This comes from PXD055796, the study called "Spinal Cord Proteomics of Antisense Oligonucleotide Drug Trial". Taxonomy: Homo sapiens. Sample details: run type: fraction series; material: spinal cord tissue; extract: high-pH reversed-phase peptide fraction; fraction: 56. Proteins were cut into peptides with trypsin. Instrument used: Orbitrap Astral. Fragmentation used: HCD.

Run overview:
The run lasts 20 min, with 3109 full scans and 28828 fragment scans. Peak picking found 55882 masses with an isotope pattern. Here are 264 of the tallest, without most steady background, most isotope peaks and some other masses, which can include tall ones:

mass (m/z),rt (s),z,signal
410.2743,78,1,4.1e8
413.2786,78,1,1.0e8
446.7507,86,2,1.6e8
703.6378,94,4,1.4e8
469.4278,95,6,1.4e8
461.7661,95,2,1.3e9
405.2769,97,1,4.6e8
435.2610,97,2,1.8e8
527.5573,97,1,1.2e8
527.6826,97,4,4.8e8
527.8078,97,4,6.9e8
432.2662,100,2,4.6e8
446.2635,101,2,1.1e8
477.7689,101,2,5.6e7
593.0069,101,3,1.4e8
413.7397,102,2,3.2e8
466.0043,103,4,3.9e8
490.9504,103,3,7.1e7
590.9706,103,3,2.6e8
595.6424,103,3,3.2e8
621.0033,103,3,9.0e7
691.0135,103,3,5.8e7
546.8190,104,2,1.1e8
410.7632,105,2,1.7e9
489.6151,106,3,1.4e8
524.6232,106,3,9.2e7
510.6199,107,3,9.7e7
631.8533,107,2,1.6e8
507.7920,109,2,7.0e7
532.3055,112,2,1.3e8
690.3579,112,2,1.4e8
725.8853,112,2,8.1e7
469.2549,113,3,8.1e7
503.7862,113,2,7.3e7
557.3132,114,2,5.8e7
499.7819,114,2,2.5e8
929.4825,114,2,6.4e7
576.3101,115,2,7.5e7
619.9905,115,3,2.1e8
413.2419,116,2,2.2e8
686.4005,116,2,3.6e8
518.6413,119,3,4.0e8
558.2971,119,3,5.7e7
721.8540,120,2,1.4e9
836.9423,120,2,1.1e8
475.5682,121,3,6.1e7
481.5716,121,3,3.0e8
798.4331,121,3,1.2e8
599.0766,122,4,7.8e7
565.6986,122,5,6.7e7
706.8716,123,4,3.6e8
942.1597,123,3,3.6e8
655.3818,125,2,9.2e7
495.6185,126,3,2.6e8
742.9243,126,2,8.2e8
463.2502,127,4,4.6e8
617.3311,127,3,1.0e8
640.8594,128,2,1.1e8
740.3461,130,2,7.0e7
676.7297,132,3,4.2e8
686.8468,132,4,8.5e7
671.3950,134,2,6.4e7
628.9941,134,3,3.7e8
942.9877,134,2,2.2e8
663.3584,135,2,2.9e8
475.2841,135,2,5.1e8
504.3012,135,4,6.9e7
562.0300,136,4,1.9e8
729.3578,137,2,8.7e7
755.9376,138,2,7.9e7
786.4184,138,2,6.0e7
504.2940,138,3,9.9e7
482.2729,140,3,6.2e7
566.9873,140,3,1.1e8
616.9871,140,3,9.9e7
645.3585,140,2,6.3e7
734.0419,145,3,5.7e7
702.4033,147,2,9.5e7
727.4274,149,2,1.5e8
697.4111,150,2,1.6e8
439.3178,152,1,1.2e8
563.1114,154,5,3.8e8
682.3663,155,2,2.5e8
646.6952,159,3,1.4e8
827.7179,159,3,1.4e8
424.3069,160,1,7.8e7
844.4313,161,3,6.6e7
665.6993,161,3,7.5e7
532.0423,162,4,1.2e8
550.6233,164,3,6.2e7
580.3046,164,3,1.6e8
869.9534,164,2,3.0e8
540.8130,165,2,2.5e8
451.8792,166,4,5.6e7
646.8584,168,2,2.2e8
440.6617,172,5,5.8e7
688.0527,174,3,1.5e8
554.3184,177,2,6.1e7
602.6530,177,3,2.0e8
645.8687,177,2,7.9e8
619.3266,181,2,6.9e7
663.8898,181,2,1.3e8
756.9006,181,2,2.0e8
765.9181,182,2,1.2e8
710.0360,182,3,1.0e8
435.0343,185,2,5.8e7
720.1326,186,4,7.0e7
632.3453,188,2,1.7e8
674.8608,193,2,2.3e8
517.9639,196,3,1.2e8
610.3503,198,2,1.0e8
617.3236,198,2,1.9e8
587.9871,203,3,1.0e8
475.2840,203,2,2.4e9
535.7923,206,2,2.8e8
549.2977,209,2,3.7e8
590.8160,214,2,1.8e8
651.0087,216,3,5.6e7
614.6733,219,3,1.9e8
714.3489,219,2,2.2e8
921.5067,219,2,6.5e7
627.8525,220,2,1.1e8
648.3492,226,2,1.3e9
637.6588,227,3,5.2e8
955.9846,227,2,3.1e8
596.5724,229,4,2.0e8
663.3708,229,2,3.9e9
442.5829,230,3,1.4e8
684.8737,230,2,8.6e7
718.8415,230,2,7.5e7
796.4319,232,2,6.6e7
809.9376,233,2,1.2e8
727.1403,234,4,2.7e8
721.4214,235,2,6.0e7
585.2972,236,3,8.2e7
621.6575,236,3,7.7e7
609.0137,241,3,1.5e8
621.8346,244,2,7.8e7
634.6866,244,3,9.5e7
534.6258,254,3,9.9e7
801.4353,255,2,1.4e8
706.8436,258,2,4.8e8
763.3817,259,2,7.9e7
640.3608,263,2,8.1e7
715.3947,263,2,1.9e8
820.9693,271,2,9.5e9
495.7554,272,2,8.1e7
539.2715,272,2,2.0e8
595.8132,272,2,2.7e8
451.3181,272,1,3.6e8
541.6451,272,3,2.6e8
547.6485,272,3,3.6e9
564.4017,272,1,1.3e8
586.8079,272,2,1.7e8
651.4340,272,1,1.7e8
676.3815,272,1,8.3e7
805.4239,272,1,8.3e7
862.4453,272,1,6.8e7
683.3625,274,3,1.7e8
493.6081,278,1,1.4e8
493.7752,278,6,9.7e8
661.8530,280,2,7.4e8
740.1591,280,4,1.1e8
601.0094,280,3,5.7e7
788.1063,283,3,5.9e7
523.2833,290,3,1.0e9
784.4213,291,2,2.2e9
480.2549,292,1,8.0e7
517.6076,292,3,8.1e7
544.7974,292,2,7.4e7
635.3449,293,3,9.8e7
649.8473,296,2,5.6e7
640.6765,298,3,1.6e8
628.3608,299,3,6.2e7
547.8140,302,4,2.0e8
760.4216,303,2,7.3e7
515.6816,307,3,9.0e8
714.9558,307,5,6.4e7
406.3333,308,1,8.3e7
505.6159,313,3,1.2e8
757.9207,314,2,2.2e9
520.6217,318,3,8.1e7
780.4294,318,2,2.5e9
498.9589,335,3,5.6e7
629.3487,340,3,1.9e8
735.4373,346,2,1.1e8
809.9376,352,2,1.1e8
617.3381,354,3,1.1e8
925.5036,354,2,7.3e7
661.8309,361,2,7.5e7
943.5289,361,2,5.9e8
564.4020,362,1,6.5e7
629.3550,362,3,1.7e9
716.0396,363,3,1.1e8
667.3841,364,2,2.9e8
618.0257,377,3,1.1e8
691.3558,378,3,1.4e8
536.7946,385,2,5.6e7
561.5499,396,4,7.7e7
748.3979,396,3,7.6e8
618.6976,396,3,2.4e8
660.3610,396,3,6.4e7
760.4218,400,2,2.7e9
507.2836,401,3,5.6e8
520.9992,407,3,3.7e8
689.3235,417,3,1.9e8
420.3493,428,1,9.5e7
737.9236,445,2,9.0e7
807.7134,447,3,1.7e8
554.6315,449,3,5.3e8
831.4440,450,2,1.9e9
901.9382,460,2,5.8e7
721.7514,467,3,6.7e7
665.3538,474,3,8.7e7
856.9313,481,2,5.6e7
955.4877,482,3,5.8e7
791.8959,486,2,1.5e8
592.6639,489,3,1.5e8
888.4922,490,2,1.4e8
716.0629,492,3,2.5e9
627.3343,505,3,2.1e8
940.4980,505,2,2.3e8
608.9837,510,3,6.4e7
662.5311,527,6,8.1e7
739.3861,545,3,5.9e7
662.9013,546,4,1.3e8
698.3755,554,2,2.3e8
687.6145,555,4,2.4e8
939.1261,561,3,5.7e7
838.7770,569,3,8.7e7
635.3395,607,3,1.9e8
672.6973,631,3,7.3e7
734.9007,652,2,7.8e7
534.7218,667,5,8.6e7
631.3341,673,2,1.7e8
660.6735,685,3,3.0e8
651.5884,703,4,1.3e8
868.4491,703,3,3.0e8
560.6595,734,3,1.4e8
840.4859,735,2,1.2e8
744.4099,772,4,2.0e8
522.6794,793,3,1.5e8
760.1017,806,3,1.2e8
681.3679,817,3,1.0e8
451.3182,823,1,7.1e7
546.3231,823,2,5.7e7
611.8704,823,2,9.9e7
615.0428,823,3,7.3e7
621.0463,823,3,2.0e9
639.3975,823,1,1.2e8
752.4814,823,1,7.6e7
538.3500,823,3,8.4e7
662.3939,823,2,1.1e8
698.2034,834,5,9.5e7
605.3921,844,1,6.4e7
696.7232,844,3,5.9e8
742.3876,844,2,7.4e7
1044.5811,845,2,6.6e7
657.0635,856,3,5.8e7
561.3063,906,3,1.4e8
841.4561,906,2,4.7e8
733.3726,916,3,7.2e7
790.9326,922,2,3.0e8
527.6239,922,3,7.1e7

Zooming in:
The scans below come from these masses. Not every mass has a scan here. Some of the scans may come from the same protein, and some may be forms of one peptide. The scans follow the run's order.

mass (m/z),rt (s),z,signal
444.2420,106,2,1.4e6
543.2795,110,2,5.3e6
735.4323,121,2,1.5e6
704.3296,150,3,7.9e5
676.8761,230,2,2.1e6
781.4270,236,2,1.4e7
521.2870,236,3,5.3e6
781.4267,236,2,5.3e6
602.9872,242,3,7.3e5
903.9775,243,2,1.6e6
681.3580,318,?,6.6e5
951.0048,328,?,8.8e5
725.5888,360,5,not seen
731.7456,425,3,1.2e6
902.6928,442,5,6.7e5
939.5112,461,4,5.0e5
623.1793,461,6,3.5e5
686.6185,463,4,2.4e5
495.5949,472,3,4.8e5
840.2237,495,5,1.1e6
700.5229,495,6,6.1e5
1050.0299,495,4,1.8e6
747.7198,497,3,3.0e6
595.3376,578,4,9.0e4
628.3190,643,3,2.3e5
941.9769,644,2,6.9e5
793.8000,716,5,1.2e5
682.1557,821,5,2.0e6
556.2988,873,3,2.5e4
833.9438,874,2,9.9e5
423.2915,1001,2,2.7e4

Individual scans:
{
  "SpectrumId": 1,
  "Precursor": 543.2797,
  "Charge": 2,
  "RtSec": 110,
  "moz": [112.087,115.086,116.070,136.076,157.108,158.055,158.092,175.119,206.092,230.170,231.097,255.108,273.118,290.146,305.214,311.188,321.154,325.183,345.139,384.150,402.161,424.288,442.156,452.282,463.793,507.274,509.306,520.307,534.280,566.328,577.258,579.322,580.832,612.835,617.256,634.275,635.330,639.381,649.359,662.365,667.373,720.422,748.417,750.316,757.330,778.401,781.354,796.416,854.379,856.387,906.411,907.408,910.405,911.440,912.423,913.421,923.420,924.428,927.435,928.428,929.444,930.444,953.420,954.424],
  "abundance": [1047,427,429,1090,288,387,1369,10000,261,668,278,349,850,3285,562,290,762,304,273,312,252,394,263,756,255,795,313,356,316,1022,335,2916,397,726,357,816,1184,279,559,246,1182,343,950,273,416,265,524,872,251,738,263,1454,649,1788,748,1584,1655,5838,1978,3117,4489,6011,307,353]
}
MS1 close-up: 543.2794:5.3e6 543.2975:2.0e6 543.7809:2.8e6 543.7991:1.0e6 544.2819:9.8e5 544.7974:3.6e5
Fragment annotation: y1 = 175.119 | y2 = 290.146 | b6 = 911.440 | y1-NH3 = 158.092 | b4 = 667.373 | immonium R-NH3 = 112.087 | b3 = 566.328 | b5 = 796.416 | y2-NH3 = 273.118 | y6 = 634.275 | b1 = 452.282 | tag ion = 305.214 | b4-H2O = 649.359 | a1 = 424.288 | y6-NH3 = 617.256 | y5 = 577.258 | p-H2O^2 = 534.280 | b2 = 509.306 | y1-H2O = 157.108 | a4 = 639.381 | GGTE internal = 345.139 | b5-H2O = 778.401 | y3-NH3 = 402.161
Rank 1: [+304.2071]-FGGTEDR
How sure: almost certain, 99%
Source protein: Fascin (FSCN1, Q16658)

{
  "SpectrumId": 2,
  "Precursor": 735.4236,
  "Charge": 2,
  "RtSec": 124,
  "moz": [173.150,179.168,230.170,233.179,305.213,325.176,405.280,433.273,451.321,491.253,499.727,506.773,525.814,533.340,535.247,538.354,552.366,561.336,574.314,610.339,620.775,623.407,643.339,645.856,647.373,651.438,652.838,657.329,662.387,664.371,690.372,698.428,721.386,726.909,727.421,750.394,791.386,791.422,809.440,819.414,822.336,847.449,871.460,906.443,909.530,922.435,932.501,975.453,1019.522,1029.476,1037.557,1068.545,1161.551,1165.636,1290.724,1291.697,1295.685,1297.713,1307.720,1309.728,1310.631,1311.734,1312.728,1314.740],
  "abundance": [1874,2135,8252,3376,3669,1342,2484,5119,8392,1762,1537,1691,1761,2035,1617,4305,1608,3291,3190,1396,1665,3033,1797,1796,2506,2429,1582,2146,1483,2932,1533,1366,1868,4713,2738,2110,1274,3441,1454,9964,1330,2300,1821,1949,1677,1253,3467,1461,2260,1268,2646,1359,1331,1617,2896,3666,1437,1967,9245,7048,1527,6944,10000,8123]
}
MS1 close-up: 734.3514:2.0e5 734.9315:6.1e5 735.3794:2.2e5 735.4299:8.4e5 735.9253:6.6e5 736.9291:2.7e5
Fragment annotation: b4 = 819.414 | y1 = 451.321 | b1 = 433.273 | p-NH3^2 = 726.909 | y2 = 538.354 | tag ion = 305.213 | b5 = 932.501 | a4 = 791.422 | b2 = 561.336 | a1 = 405.280 | y3 = 651.438 | b6 = 1019.522 | a2 = 533.340 | y5 = 909.530 | b3 = 690.372 | a3 = 662.387
Rank 1: [+304.2071]-QQEEISK[+304.2071]
How sure: almost certain, 98%
Source protein: Macrophage scavenger receptor types I and II (MSR1, P21757)

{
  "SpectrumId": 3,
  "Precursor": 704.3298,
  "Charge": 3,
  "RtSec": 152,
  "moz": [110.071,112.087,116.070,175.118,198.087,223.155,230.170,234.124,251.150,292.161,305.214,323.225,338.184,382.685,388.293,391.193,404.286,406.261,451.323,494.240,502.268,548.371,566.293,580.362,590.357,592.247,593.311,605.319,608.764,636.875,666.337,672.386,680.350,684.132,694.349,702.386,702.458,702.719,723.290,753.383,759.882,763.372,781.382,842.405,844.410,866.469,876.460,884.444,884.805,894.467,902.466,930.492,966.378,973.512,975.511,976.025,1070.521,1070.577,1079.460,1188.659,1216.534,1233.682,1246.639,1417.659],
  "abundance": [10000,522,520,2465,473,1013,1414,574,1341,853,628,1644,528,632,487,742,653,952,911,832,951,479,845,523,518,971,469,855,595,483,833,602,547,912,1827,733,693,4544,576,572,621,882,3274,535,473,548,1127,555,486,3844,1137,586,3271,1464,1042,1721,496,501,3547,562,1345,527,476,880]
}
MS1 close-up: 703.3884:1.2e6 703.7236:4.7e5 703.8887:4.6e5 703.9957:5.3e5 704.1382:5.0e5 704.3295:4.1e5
Fragment annotation: immonium H = 110.071 | b5 = 894.467 | y8 = 1079.460 | b4 = 781.382 | y7 = 966.378 | y1 = 175.118 | b3 = 694.349 | LH internal = 251.150 | b5-H2O = 876.460 | LH-CO internal = 223.155 | y4 = 592.247 | b1 = 406.261 | b4-H2O = 763.372 | b2 = 566.293 | tag ion = 305.214 | y9^2 = 608.764 | y5 = 723.290 | a4 = 753.383 | a5 = 866.469 | SLH internal = 338.184 | immonium R-NH3 = 112.087
Rank 1: [+304.2071]-TC[+57.0215]QSLHINEMC[+57.0215]QER selected as M+1
How sure: almost certain, 99%
Source protein: von Willebrand factor (VWF, P04275)

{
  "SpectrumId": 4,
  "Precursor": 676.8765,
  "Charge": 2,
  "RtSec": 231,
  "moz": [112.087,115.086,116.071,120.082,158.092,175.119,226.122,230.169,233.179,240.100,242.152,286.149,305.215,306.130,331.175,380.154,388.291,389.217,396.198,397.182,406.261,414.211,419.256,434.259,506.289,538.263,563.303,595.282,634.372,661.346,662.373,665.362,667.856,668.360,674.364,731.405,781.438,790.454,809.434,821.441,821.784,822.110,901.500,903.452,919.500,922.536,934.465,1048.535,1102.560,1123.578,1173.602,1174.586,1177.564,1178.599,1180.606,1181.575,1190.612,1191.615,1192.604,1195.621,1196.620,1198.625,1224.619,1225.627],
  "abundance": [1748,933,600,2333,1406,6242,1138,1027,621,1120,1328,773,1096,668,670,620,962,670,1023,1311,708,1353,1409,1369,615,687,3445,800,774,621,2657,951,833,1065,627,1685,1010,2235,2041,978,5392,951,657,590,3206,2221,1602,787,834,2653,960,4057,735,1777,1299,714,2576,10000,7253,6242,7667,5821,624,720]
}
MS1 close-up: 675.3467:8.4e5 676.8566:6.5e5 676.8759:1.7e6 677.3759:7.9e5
Fragment annotation: y1 = 175.119 | b2 = 563.303 | y7 = 919.500 | b3 = 662.373 | immonium F = 120.082 | y6 = 790.454 | b5 = 922.536 | b4 = 809.434 | immonium R-NH3 = 112.087 | y1-NH3 = 158.092 | b1 = 434.259 | y3-NH3 = 414.211 | tag ion = 305.215 | p-NH3^2 = 668.360 | a4 = 781.438 | a3 = 634.372 | y2-NH3 = 286.149 | a1 = 406.261 | FIQ internal = 389.217 | y7-H2O = 901.500 | y5-NH3 = 674.364
Rank 1: [+304.2071]-EEVFIQQR
How sure: almost certain, 99%
Source protein: von Willebrand factor (VWF, P04275)

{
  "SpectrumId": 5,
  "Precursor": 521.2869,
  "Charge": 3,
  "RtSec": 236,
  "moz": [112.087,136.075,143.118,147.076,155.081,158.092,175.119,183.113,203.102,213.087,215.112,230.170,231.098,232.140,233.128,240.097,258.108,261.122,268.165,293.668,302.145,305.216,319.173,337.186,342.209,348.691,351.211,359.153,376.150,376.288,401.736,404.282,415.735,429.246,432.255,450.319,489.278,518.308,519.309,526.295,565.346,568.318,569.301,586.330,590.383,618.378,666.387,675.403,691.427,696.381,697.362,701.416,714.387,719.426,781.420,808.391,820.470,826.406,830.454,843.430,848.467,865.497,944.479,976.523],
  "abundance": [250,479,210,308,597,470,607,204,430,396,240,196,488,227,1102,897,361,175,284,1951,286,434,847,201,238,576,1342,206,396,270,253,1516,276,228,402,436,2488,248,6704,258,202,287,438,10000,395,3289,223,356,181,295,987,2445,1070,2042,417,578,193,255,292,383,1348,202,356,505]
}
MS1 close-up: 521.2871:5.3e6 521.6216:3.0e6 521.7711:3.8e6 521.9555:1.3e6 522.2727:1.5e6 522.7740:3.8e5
Fragment annotation: y6 = 586.330 | b2 = 519.309 | b3 = 618.378 | y5 = 489.278 | b4-H2O = 701.416 | b4 = 719.426 | y6^2 = 293.668 | b1 = 404.282 | b5 = 848.467 | y7 = 714.387 | y7-NH3 = 697.362 | EQ-H2O internal = 240.097 | y3 = 319.173 | y1 = 175.119 | PG internal = 155.081 | y7-H2O^2 = 348.691 | b6 = 976.523 | TE internal = 231.098 | y1-NH3 = 158.092 | y6-NH3 = 569.301 | tag ion = 305.216 | TE-CO internal = 203.102 | y4 = 432.255 | TE-H2O internal = 213.087 | a3 = 590.383 | y8 = 843.430 | EQ internal = 258.108 | y9 = 944.479 | y7-H2O = 696.381 | b5-H2O = 830.454 | y6-H2O = 568.318 | y3-NH3 = 302.145 | PGL internal = 268.165 | a1 = 376.288 | y8-NH3 = 826.406 | immonium R-NH3 = 112.087 | y2-NH3 = 215.112 | y2 = 232.140 | TEQ internal = 359.153 | a5 = 820.470 | a4 = 691.427
Rank 1: [+304.2071]-VDVTEQPGLSGR
How sure: almost certain, 99%
Source protein: Thioredoxin-related transmembrane protein 1 (TMX1, Q9H3N1)

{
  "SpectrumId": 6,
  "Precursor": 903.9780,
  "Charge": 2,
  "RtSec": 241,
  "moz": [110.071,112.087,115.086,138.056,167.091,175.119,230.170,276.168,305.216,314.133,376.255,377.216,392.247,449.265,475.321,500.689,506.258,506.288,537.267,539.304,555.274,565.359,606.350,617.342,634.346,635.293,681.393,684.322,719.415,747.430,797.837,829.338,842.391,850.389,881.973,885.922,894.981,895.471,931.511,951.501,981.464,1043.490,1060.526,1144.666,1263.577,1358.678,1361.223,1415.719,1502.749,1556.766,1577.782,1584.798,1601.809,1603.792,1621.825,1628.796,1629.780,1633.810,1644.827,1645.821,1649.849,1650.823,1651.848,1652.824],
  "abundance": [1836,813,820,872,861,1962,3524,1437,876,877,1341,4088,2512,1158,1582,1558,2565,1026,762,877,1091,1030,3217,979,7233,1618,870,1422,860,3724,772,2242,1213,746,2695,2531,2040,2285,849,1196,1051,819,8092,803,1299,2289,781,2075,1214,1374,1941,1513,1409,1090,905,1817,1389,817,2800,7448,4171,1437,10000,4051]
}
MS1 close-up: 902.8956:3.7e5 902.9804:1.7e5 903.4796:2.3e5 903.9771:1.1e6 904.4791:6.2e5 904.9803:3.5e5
Fragment annotation: y9 = 1060.526 | b4 = 634.346 | y3 = 377.216 | b5 = 747.430 | a4 = 606.350 | y4 = 506.258 | b1 = 392.247 | y12 = 1358.678 | p-NH3^2 = 895.471 | y13 = 1415.719 | p-H2O^2 = 894.981 | y1 = 175.119 | y5 = 635.293 | y2 = 276.168 | PSLQEE internal = 684.322 | b2 = 449.265 | PSLQE internal = 555.274 | b3 = 506.288 | tag ion = 305.216 | b7 = 931.511 | y9-NH3 = 1043.490 | immonium R-NH3 = 112.087
Rank 1: [+304.2071]-SGGQLPSLQEETTR
How sure: almost certain, 99%
Source protein: Protein FAM171A1 (FAM171A1, Q5VUB5)

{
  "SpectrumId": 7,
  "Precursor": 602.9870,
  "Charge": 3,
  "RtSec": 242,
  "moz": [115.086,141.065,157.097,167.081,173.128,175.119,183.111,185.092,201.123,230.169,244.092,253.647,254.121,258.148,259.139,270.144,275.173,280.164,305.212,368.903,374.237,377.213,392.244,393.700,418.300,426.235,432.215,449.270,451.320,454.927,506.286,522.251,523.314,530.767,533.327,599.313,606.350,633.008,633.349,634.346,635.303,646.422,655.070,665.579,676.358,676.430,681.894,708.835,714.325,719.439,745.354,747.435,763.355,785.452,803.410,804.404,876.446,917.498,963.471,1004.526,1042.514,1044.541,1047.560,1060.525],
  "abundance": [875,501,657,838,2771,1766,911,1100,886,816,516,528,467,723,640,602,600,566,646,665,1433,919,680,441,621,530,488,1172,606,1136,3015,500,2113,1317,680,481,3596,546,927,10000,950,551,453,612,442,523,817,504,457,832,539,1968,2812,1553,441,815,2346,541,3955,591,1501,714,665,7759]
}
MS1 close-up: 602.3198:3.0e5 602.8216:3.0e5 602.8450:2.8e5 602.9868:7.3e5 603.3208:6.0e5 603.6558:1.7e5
Same neutral mass as scan 6, in a different charge state and at about the same time. Recurring here: scan 6's b2, b3, b4, b5, y1, y3, y5 and y9.
Fragment annotation: b4 = 634.346 | y9 = 1060.525 | y8 = 963.471 | a4 = 606.350 | b3 = 506.286 | y6 = 763.355 | SL-CO internal = 173.128 | y7 = 876.446 | b5 = 747.435 | y1 = 175.119 | y9-H2O = 1042.514 | y9^2 = 530.767 | b2 = 449.270 | PS internal = 185.092 | y5 = 635.303 | y3 = 377.213 | SL-H2O internal = 183.111 | SL internal = 201.123 | PS-H2O internal = 167.081 | a5 = 719.439 | b1 = 392.244 | PS-CO internal = 157.097 | tag ion = 305.212 | y2-NH3 = 259.139 | y6-H2O = 745.354 | QLPS internal = 426.235 | y9-NH3^2 = 522.251
Rank 1: [+304.2071]-SGGQLPSLQEETTR
How sure: almost certain, 99%
Source protein: Protein FAM171A1 (FAM171A1, Q5VUB5)

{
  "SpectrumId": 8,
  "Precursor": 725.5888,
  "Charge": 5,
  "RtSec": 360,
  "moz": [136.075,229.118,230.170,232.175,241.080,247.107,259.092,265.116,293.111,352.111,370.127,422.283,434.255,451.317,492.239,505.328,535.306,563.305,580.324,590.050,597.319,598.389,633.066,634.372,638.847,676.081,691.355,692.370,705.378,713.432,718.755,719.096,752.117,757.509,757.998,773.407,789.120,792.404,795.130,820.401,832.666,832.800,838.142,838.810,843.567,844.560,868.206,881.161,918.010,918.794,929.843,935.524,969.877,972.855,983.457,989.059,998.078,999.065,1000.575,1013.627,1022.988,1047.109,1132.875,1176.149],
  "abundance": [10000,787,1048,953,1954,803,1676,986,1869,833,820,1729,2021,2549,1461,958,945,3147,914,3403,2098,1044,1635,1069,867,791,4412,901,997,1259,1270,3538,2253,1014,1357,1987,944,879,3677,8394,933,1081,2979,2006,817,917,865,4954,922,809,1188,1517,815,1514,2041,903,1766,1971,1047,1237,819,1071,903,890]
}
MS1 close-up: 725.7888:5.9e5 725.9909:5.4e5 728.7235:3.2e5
Fragment annotation: immonium Y = 136.075 | b4 = 820.401 | y18^3 = 881.161 | b3 = 691.355 | y16^3 = 795.130 | y14^3 = 719.096 | y11^3 = 590.050 | b2 = 563.305 | y17^3 = 838.142 | y1 = 451.317 | y15^3 = 752.117 | b5 = 983.457 | b1 = 434.255 | EE-H2O internal = 241.080 | EY internal = 293.111 | y5^2 = 422.283 | EE internal = 259.092 | y12^3 = 633.066 | y19^3 = 935.524 | y9^2 = 757.998 | y13^2 = 1013.627 | EY-CO internal = 265.116 | a2 = 535.306 | a4 = 792.404 | y5 = 843.567 | y13^3 = 676.081 | EV internal = 229.118
Rank 1: [+304.2071]-EEQEYEEEVEEEPRPAAK[+304.2071]PPVVK[+304.2071]
How sure: almost certain, 99%
Source protein: a variant or close relative of Band 4.1-like protein 2 (EPB41L2, O43491)

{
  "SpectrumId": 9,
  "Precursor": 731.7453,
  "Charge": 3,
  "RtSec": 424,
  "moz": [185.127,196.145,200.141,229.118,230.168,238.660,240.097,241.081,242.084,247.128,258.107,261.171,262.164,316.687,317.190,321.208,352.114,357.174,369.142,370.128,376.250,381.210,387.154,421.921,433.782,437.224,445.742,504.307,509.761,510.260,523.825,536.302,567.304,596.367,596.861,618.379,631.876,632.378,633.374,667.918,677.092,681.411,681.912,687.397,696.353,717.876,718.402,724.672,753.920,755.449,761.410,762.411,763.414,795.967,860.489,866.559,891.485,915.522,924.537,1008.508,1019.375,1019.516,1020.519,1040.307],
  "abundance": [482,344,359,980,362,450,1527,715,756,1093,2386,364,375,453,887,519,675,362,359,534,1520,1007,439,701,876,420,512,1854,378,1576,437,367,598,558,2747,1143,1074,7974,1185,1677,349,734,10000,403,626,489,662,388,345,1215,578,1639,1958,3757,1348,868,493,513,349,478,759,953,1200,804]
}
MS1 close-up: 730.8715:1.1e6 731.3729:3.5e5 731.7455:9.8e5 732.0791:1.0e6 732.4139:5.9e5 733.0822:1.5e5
Fragment annotation: b7^2 = 681.912 | b6^2 = 632.378 | b9^2 = 795.967 | b5^2 = 596.861 | EQ internal = 258.107 | EQ-H2O internal = 240.097 | b10^2 = 860.489 | y2 = 247.128 | y2-H2O = 229.118 | b2^2 = 433.782 | b2 = 866.559 | b4-H2O^2 = 523.825 | EQV internal = 357.174
Rank 1: [+304.2071]-K[+304.2071]EPTQAVVEEQVLD
How sure: almost certain, 99%
Source protein: Band 4.1-like protein 2 (EPB41L2, O43491)

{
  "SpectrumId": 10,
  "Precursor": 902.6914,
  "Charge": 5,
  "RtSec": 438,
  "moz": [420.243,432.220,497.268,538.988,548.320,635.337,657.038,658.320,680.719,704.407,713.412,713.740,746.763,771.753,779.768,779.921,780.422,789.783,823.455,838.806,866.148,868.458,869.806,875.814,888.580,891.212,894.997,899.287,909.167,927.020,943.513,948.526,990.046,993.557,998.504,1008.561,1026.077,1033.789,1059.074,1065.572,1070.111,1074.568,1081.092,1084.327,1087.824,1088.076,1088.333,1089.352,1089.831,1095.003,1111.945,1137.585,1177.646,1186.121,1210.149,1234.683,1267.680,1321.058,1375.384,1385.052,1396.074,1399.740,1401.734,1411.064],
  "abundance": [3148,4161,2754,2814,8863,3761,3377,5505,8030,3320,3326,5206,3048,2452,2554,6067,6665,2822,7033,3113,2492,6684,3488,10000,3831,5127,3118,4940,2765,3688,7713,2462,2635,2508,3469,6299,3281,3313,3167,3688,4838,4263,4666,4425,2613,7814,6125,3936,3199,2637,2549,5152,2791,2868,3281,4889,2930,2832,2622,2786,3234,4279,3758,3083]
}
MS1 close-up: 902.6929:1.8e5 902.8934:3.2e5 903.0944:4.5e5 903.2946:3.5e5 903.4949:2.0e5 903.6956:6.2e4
Fragment annotation: b7^3 = 548.320 | b11^3 = 680.719 | y13^2 = 943.513 | y7 = 868.458 | y10^2 iso1 = 780.422 | y10^2 = 779.921 | y5 = 658.320 | b12^3 = 713.740 | p-NH3^5 = 899.287 | b12^2 = 1070.111 | y3 = 432.220 | b10^3 = 657.038 | b1 = 420.243 | b13^3 = 746.763 | y17^2 = 1186.121 | b14^3 = 789.783 | PTQAV internal = 497.268
Rank 1: [+304.2071]-DGGDK[+304.2071]K[+304.2071]EPTQAVVEEQVLDK[+304.2071]EEPLPEEQR
How sure: highly likely, 90%
Source protein: Band 4.1-like protein 2 (EPB41L2, O43491)

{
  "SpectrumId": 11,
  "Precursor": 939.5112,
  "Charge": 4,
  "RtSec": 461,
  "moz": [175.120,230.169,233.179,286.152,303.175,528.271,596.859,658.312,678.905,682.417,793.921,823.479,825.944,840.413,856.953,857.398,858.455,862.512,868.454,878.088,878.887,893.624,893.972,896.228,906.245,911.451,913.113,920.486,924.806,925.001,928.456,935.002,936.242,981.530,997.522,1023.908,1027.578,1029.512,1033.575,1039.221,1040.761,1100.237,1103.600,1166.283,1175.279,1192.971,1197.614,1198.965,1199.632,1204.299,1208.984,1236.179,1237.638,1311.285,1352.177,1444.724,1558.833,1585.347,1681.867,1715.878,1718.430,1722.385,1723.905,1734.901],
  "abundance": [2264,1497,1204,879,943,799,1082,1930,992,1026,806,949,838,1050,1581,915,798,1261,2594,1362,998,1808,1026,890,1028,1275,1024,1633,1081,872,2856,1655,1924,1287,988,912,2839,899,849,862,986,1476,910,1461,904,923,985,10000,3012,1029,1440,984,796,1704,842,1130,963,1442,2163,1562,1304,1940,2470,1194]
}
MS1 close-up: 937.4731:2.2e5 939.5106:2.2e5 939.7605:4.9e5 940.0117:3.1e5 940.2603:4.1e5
Fragment annotation: y7 = 868.454 | y1 = 175.120 | y5 = 658.312 | p-H2O^4 = 935.002 | b22-NH3^2 = 1718.430 | b5^2 = 596.859 | y10 = 1558.833 | y2 = 303.175 | y2-NH3 = 286.152 | y18-H2O^2 = 1237.638
Rank 1: [+304.2071]-K[+304.2071]EPTQAVVEEQVLDK[+304.2071]EEPLPEEQR with a sodium ion in place of a proton (+21.982 Da); the site is not settled
How sure: about even, 40%
Source protein: Band 4.1-like protein 2 (EPB41L2, O43491), if the peptide is right

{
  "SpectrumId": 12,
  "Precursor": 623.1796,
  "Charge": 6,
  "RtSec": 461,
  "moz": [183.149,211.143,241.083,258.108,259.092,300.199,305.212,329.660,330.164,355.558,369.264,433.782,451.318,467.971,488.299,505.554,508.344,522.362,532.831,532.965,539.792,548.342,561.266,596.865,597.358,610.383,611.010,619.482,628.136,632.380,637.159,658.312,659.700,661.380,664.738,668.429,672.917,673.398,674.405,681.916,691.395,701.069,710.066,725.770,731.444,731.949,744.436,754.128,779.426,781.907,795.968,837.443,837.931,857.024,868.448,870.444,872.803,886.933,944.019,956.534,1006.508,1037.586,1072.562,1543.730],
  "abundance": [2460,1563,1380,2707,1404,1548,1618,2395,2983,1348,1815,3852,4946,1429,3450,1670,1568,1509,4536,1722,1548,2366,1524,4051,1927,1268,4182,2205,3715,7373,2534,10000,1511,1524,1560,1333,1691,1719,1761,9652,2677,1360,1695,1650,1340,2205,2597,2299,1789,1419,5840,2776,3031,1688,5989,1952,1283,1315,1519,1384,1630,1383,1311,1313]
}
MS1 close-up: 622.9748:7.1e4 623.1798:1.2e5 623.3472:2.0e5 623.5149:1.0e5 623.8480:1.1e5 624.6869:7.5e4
Fragment annotation: y5 = 658.312 | b7^2 = 681.916 | b6^2 = 632.380 | y7 = 868.448 | b9^2 = 795.968 | b4^2 = 532.831 | b5^2 = 596.865 | b2^2 = 433.782 | y5^2 iso1 = 330.164 | y11^2 = 837.443 | EQ internal = 258.108 | K[+304.2071]EE internal = 691.395 | PL-CO internal = 183.149 | y5^2 = 329.660 | b8^2 iso1 = 731.949 | b1^2 = 369.264 | b7-NH3^2 = 673.398 | b7-H2O^2 = 672.917 | tag ion = 305.212 | PL internal = 211.143 | y4 = 561.266 | EE internal = 259.092 | EE-H2O internal = 241.083 | b8^2 = 731.444
Rank 1: [+304.2071]-K[+304.2071]EPTQAVVEEQVLDK[+304.2071]EEPLPEEQR selected as M+1
How sure: almost certain, 99%
Source protein: Band 4.1-like protein 2 (EPB41L2, O43491)

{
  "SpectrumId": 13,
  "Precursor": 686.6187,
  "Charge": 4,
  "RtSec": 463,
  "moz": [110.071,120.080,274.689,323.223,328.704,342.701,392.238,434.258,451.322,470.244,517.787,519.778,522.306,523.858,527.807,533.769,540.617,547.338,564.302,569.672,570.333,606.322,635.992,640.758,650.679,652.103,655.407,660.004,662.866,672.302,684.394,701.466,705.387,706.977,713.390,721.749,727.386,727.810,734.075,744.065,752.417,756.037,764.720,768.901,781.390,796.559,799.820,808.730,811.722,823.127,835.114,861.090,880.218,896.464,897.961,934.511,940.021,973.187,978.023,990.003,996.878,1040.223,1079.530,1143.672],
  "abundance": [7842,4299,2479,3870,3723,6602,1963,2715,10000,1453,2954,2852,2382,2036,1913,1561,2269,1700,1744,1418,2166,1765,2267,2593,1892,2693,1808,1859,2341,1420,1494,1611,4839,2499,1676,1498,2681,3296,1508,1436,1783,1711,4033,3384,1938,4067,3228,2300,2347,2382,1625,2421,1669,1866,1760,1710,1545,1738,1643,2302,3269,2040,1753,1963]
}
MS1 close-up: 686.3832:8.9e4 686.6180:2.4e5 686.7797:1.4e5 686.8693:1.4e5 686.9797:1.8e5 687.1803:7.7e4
Fragment annotation: y1 = 451.322 | immonium H = 110.071 | b3^2 = 342.701 | b1 = 434.258 | b10^2 = 727.386 | b9^2 = 662.866 | b4^2 = 392.238 | y7 = 1143.672 | b8^2 = 606.322 | b2 = 547.338 | y3 = 701.466 | b3 = 684.394
Rank 1: [+304.2071]-ELHVGENQIEM[+15.9949]LEAEHLK[+304.2071]
How sure: almost certain, 99%
Source protein: Leucine-rich repeat-containing protein 40 (LRRC40, Q9H9A6)

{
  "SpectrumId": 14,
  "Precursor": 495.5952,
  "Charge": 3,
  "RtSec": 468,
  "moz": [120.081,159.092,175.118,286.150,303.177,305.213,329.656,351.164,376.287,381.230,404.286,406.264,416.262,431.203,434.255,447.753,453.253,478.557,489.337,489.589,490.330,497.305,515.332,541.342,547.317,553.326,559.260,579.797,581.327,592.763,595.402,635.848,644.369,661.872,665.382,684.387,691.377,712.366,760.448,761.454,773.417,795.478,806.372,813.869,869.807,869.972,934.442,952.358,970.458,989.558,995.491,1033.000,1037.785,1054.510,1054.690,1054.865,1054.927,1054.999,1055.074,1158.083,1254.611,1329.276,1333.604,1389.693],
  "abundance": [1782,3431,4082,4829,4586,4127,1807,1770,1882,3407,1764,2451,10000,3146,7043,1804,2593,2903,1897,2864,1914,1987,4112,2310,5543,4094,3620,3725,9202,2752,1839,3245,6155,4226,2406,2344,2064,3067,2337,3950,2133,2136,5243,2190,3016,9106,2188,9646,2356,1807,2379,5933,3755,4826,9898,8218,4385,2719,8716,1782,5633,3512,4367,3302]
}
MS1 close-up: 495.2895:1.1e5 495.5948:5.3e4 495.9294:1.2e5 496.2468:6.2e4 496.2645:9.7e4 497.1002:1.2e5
Fragment annotation: y3 = 416.262 | b2 = 581.327 | b1 = 434.255 | y5 = 644.369 | y2-NH3 = 286.150 | y2 = 303.177 | tag ion = 305.213 | y4 = 515.332 | a2 = 553.326 | y1 = 175.118 | b3 = 712.366 | p-H2O^3 = 489.589 | a1 = 406.264 | b5 = 970.458 | y6 = 773.417 | immonium F = 120.081
Rank 1: [+304.2071]-EFMEEVIQR
How sure: almost certain, 99%
Source protein: von Willebrand factor (VWF, P04275)

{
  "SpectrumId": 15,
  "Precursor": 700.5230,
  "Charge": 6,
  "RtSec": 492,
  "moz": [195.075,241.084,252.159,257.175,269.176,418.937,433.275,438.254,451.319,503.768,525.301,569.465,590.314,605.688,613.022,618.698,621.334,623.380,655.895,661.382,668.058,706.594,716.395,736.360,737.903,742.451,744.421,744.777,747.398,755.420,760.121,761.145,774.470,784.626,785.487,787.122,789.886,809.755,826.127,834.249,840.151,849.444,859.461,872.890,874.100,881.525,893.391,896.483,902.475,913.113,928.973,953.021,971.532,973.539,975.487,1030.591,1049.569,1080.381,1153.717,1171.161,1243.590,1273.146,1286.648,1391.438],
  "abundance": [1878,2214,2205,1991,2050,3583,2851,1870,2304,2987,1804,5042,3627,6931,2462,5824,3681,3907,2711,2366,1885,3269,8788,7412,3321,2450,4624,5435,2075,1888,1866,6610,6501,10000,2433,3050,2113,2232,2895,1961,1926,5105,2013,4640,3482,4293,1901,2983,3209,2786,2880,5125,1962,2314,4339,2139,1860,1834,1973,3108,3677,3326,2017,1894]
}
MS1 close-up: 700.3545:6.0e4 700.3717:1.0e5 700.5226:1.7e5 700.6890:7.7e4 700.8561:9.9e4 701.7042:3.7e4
Fragment annotation: b4 = 736.360 | y10^3 = 618.698 | b5 = 849.444 | y13^3 = 744.421 | b3 = 621.334 | y14-H2O^2 = 1171.161 | b1 = 433.275 | y7^2 = 742.451 | y1 = 451.319
Rank 1: [+304.2071]-QGMDLSANQDEETDQETFQLEIDRDTK[+304.2071]K[+304.2071] selected as M+1
How sure: highly likely, 90%
Source protein: Fascin (FSCN1, Q16658)

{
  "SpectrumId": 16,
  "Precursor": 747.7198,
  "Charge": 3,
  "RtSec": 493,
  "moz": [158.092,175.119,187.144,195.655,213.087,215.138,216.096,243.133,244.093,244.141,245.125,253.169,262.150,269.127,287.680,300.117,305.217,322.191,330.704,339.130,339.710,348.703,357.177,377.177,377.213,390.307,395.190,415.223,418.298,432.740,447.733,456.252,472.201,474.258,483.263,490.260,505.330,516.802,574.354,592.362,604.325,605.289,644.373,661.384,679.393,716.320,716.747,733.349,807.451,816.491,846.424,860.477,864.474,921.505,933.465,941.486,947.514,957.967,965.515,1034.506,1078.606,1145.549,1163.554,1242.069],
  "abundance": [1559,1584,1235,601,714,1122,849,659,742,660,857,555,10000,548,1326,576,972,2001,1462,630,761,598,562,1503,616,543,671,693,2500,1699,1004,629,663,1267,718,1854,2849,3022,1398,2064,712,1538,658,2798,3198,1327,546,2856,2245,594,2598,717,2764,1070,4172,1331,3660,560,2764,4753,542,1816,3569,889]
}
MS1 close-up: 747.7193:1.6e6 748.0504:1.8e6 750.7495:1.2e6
Fragment annotation: y2 = 262.150 | y9 = 1034.506 | y8 = 933.465 | b7-H2O = 947.514 | y10 = 1163.554 | b4 = 679.393 | y6 = 733.349 | b2 = 505.330 | b4-H2O = 661.384 | b6 = 864.474 | b7 = 965.515 | y7 = 846.424 | b1 = 418.298 | b5 = 807.451 | b3 = 592.362 | y4 = 490.260 | y10-H2O = 1145.549 | y1 = 175.119 | y1-NH3 = 158.092 | y5 = 605.289 | y3 = 377.177 | b3-H2O = 574.354 | y6-NH3 = 716.320 | TI-CO internal = 187.144 | TI internal = 215.138 | tag ion = 305.217 | y2-NH3 = 245.125 | SQ internal = 216.096 | QD internal = 244.093 | QDID internal = 472.201 | y2-H2O = 244.141 | IE internal = 243.133 | LQD internal = 357.177 | a1 = 390.307 | b8 = 1078.606
Rank 1: [+304.2071]-LSSSQGTIETSLQDIDSR
How sure: almost certain, 99%
Source protein: Serine/threonine-protein kinase TBK1 (TBK1, Q9UHD2)

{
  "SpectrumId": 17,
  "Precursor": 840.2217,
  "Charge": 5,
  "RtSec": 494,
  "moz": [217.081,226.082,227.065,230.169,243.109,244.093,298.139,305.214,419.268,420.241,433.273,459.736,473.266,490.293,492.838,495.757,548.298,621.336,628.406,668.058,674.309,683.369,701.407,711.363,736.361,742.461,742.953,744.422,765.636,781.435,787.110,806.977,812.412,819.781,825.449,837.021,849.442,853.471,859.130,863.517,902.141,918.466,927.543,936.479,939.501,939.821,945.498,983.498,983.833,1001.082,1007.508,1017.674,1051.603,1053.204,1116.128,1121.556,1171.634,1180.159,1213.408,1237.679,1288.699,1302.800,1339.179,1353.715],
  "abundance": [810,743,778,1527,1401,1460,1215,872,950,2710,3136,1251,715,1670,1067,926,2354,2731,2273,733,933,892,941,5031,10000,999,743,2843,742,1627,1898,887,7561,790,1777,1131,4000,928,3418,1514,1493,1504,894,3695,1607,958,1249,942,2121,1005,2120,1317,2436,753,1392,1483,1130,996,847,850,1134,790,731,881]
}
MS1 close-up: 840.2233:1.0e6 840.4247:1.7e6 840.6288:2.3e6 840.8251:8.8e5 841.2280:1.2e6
Fragment annotation: b4 = 736.361 | b5 = 849.442 | b6 = 936.479 | y16^3 = 859.130 | b1 = 433.273 | y13^3 = 744.422 | b3 = 621.336 | y12^2 = 1051.603 | y5^2 = 628.406 | y19^3 iso1 = 983.833 | b7 = 1007.508 | y14^3 = 787.110 | y15^3 = 825.449 | b2 = 490.293 | y9^2 = 863.517 | b6-H2O = 918.466 | y17^3 = 902.141 | b8 = 1121.556 | QD internal = 244.093 | NQ internal = 243.109 | y13^2 = 1116.128 | y14-NH3^2 = 1171.634 | y3^2 = 492.838 | y11^2 = 1001.082 | y7^2 = 742.461 | y14^2 = 1180.159 | y5^3 = 419.268 | y19^3 = 983.498 | y12^3 = 701.407 | y10^2 = 927.543 | y8^2 = 806.977 | tag ion = 305.214 | y15^2 = 1237.679 | TD internal = 217.081 | b2-NH3 = 473.266
Rank 1: [+304.2071]-QGMDLSANQDEETDQETFQLEIDRDTK[+304.2071]K[+304.2071]
How sure: almost certain, 99%
Source protein: Fascin (FSCN1, Q16658)

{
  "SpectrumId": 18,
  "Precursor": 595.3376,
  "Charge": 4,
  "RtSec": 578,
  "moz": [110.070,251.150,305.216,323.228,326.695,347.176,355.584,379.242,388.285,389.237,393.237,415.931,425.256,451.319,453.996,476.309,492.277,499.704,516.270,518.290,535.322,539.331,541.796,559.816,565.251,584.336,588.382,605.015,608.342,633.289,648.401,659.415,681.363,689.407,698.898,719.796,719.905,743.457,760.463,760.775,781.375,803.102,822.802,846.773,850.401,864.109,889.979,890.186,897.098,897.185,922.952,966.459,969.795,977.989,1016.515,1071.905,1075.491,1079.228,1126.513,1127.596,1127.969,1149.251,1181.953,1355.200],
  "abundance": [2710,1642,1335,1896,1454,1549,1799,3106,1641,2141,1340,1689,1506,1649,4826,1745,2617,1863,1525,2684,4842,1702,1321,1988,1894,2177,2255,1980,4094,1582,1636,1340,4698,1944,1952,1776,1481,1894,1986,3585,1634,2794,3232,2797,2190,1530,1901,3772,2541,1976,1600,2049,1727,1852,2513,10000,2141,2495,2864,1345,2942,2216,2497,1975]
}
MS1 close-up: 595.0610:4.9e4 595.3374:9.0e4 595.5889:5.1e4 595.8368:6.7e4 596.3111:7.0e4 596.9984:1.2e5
Fragment annotation: b2 = 535.322 | immonium H = 110.070 | y2 = 588.382 | b7^2 = 559.816 | y4 = 760.463 | y1 = 451.319 | b3 = 648.401 | b4^2 = 393.237 | y3 = 659.415 | tag ion = 305.216
Rank 1: [+304.2071]-MVIHVFSLQQMTAHK[+304.2071]
How sure: highly likely, 90%
Source protein: Serine/threonine-protein kinase TBK1 (TBK1, Q9UHD2)

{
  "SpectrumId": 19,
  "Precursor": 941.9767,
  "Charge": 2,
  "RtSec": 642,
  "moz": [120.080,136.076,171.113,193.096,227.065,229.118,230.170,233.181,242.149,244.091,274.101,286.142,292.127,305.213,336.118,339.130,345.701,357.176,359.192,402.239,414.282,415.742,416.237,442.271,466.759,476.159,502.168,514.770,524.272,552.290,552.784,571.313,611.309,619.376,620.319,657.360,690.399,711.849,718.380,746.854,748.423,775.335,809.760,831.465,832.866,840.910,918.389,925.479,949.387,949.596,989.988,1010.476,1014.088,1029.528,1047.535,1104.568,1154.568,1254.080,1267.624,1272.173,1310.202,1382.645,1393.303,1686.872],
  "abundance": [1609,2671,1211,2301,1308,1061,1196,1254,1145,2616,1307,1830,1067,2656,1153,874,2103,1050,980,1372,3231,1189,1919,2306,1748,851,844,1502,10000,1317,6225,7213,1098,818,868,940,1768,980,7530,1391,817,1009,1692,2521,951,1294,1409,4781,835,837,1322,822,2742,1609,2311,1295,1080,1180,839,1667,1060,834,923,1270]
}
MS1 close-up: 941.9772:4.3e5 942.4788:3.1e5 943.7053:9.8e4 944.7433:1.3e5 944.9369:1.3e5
Fragment annotation: b3 = 718.380 | b2 = 571.313 | b7^2 = 552.784 | immonium Y = 136.076 | tag ion = 305.213 | b4 = 831.465 | b6 = 1047.535 | b1 = 442.271 | immonium F = 120.080 | b6-H2O = 1029.528 | b10-H2O^2 = 746.854 | TDG internal = 274.101 | b7 = 1104.568 | b12^2 = 840.910 | DGY internal = 336.118 | y3-H2O = 242.149 | QDL internal = 357.176 | b8 = 1267.624
Rank 1: [+304.2071]-HEFLTDGYQDLGAI
How sure: almost certain, 99%
Source protein: Receptor-type tyrosine-protein phosphatase zeta (PTPRZ1, P23471)

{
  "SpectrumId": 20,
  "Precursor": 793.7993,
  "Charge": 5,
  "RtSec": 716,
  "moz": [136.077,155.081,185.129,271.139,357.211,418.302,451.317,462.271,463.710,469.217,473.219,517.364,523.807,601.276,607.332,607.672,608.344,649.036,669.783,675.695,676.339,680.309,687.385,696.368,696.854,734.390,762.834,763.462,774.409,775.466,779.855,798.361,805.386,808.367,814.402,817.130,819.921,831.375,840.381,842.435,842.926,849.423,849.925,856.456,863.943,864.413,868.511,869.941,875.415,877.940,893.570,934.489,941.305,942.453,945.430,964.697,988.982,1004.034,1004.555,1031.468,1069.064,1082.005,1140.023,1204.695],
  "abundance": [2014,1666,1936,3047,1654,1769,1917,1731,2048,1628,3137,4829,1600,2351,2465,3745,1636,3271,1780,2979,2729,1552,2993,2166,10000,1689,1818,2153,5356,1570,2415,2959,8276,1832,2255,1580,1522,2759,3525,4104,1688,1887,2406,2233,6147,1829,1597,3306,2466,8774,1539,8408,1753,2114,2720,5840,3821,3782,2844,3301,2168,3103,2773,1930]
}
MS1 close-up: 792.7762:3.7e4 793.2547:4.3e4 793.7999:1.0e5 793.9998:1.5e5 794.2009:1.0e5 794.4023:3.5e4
Fragment annotation: b14^2 = 877.940 | b15^2 = 934.489 | y7 = 805.386 | b2 = 517.364 | b13^2 = 842.435 | AQA internal = 271.139 | y8 = 942.453 | b1 = 418.302 | y4 = 462.271
Rank 1: [+304.2071]-IVITGDGDIDHDQALAQAIREAREQ[+0.9840]HPDMSVTR selected as M+2
How sure: less likely, 20%
Could also be: [+304.2071]-IVITGDGDIDHDQALAQAIREAREQHPDMSVTR selected as M+3, less likely, 20%; [+304.2071]-IVITGDGDIDHDQALAQ[+0.9840]AIREAREQHPDMSVTR selected as M+2, less likely, 20%; [+304.2071]-IVITGDGDIDHDQ[+0.9840]ALAQAIREAREQHPDMSVTR selected as M+2, less likely, 20%
Source protein: Band 4.1-like protein 2 (EPB41L2, O43491), if the peptide is right

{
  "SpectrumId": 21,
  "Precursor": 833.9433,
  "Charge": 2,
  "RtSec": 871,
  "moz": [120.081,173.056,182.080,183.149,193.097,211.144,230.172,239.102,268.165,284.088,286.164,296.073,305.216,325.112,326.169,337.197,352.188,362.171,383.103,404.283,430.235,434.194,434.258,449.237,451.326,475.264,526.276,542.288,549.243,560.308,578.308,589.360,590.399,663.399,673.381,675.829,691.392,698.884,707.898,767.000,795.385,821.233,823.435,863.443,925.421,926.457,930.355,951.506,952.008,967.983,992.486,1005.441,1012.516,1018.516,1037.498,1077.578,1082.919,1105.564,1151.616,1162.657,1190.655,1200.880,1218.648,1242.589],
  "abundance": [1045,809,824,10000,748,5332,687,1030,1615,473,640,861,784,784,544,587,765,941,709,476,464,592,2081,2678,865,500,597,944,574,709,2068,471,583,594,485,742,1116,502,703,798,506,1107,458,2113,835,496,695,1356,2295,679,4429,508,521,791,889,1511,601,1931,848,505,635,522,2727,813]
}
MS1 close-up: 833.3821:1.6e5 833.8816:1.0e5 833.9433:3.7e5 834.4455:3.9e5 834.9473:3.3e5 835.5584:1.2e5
Fragment annotation: b7 = 992.486 | b9 = 1218.648 | y4 = 449.237 | b6 = 863.443 | b1 = 434.258 | b3 = 578.308 | b8 = 1105.564 | PLG internal = 268.165 | a8 = 1077.578 | b4 = 691.392 | y2 = 239.102 | y1 = 182.080 | tag ion = 305.216 | y3 = 352.188 | a9 = 1190.655 | a4 = 663.399 | b4-H2O = 673.381
Rank 1: [+304.2071]-EGSLGDELLPLGY
How sure: almost certain, 99%
Source protein: BTB/POZ domain-containing protein KCTD12 (KCTD12, Q96CX2)

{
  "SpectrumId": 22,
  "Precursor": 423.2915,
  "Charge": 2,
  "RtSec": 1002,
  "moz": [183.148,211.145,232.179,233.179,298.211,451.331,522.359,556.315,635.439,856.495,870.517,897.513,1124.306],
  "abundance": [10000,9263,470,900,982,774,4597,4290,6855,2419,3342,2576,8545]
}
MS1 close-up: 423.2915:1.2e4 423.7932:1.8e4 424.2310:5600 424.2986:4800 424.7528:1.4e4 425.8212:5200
Fragment annotation: -
Rank 1: no reliable match

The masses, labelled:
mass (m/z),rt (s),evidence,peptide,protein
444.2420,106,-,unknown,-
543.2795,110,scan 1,[+304.2071]-FGGTEDR,FSCN1
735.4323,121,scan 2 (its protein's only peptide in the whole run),[+304.2071]-QQEEISK[+304.2071],MSR1 (rests on one peptide)
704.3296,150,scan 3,[+304.2071]-TC[+57.0215]QSLHINEMC[+57.0215]QER selected as M+1,VWF
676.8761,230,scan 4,[+304.2071]-EEVFIQQR,VWF
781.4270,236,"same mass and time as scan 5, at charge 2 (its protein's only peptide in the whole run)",[+304.2071]-VDVTEQPGLSGR,TMX1 (rests on one peptide)
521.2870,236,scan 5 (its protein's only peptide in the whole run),[+304.2071]-VDVTEQPGLSGR,TMX1 (rests on one peptide)
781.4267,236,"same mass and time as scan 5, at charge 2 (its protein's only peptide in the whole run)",[+304.2071]-VDVTEQPGLSGR,TMX1 (rests on one peptide)
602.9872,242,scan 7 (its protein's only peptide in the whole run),[+304.2071]-SGGQLPSLQEETTR,FAM171A1 (rests on one peptide)
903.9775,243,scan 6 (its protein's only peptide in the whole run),[+304.2071]-SGGQLPSLQEETTR,FAM171A1 (rests on one peptide)
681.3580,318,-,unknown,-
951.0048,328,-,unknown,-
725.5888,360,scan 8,[+304.2071]-EEQEYEEEVEEEPRPAAK[+304.2071]PPVVK[+304.2071],a variant or close relative of EPB41L2
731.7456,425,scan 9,[+304.2071]-K[+304.2071]EPTQAVVEEQVLD,EPB41L2
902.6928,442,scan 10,[+304.2071]-DGGDK[+304.2071]K[+304.2071]EPTQAVVEEQVLDK[+304.2071]EEPLPEEQR,EPB41L2
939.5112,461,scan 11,[+304.2071]-K[+304.2071]EPTQAVVEEQVLDK[+304.2071]EEPLPEEQR with a sodium ion in place of a proton (+21.982 Da); the site is not settled (only a guess),"EPB41L2, if the peptide is right"
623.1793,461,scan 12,[+304.2071]-K[+304.2071]EPTQAVVEEQVLDK[+304.2071]EEPLPEEQR selected as M+1,EPB41L2
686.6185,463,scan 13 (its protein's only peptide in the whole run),[+304.2071]-ELHVGENQIEM[+15.9949]LEAEHLK[+304.2071],LRRC40 (rests on one peptide)
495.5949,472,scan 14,[+304.2071]-EFMEEVIQR,VWF
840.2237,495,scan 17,[+304.2071]-QGMDLSANQDEETDQETFQLEIDRDTK[+304.2071]K[+304.2071],FSCN1
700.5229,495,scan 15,[+304.2071]-QGMDLSANQDEETDQETFQLEIDRDTK[+304.2071]K[+304.2071] selected as M+1,FSCN1
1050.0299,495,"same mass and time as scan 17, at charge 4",[+304.2071]-QGMDLSANQDEETDQETFQLEIDRDTK[+304.2071]K[+304.2071],FSCN1
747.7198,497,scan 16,[+304.2071]-LSSSQGTIETSLQDIDSR,TBK1
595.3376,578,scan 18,[+304.2071]-MVIHVFSLQQMTAHK[+304.2071],TBK1
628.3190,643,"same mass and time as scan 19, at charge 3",[+304.2071]-HEFLTDGYQDLGAI,PTPRZ1
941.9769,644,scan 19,[+304.2071]-HEFLTDGYQDLGAI,PTPRZ1
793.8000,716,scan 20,[+304.2071]-IVITGDGDIDHDQALAQAIREAREQ[+0.9840]HPDMSVTR selected as M+2 (only a guess),"EPB41L2, if the peptide is right"
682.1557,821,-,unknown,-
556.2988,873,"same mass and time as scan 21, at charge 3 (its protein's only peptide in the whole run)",[+304.2071]-EGSLGDELLPLGY,KCTD12 (rests on one peptide)
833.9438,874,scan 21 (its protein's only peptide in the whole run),[+304.2071]-EGSLGDELLPLGY,KCTD12 (rests on one peptide)
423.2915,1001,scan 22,unknown,-

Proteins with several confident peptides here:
- Scans 1, 15 and 17: 2 peptides of Fascin (FSCN1, Q16658). These scans cover residues 112-118 and 277-304 of its 493 residues.
- Scans 3, 4 and 14: 3 peptides of von Willebrand factor (VWF, P04275). These scans cover residues 311-324, 1519-1527 and 2538-2545 of its 2813 residues.
- Scans 8, 9, 10 and 12: 4 peptides of Band 4.1-like protein 2 (EPB41L2, O43491) or of its close relatives. Scans 11 and 20 may belong here too.
- Scans 16 and 18: 2 peptides of Serine/threonine-protein kinase TBK1 (TBK1, Q9UHD2). These scans cover residues 309-323 and 508-525 of its 729 residues.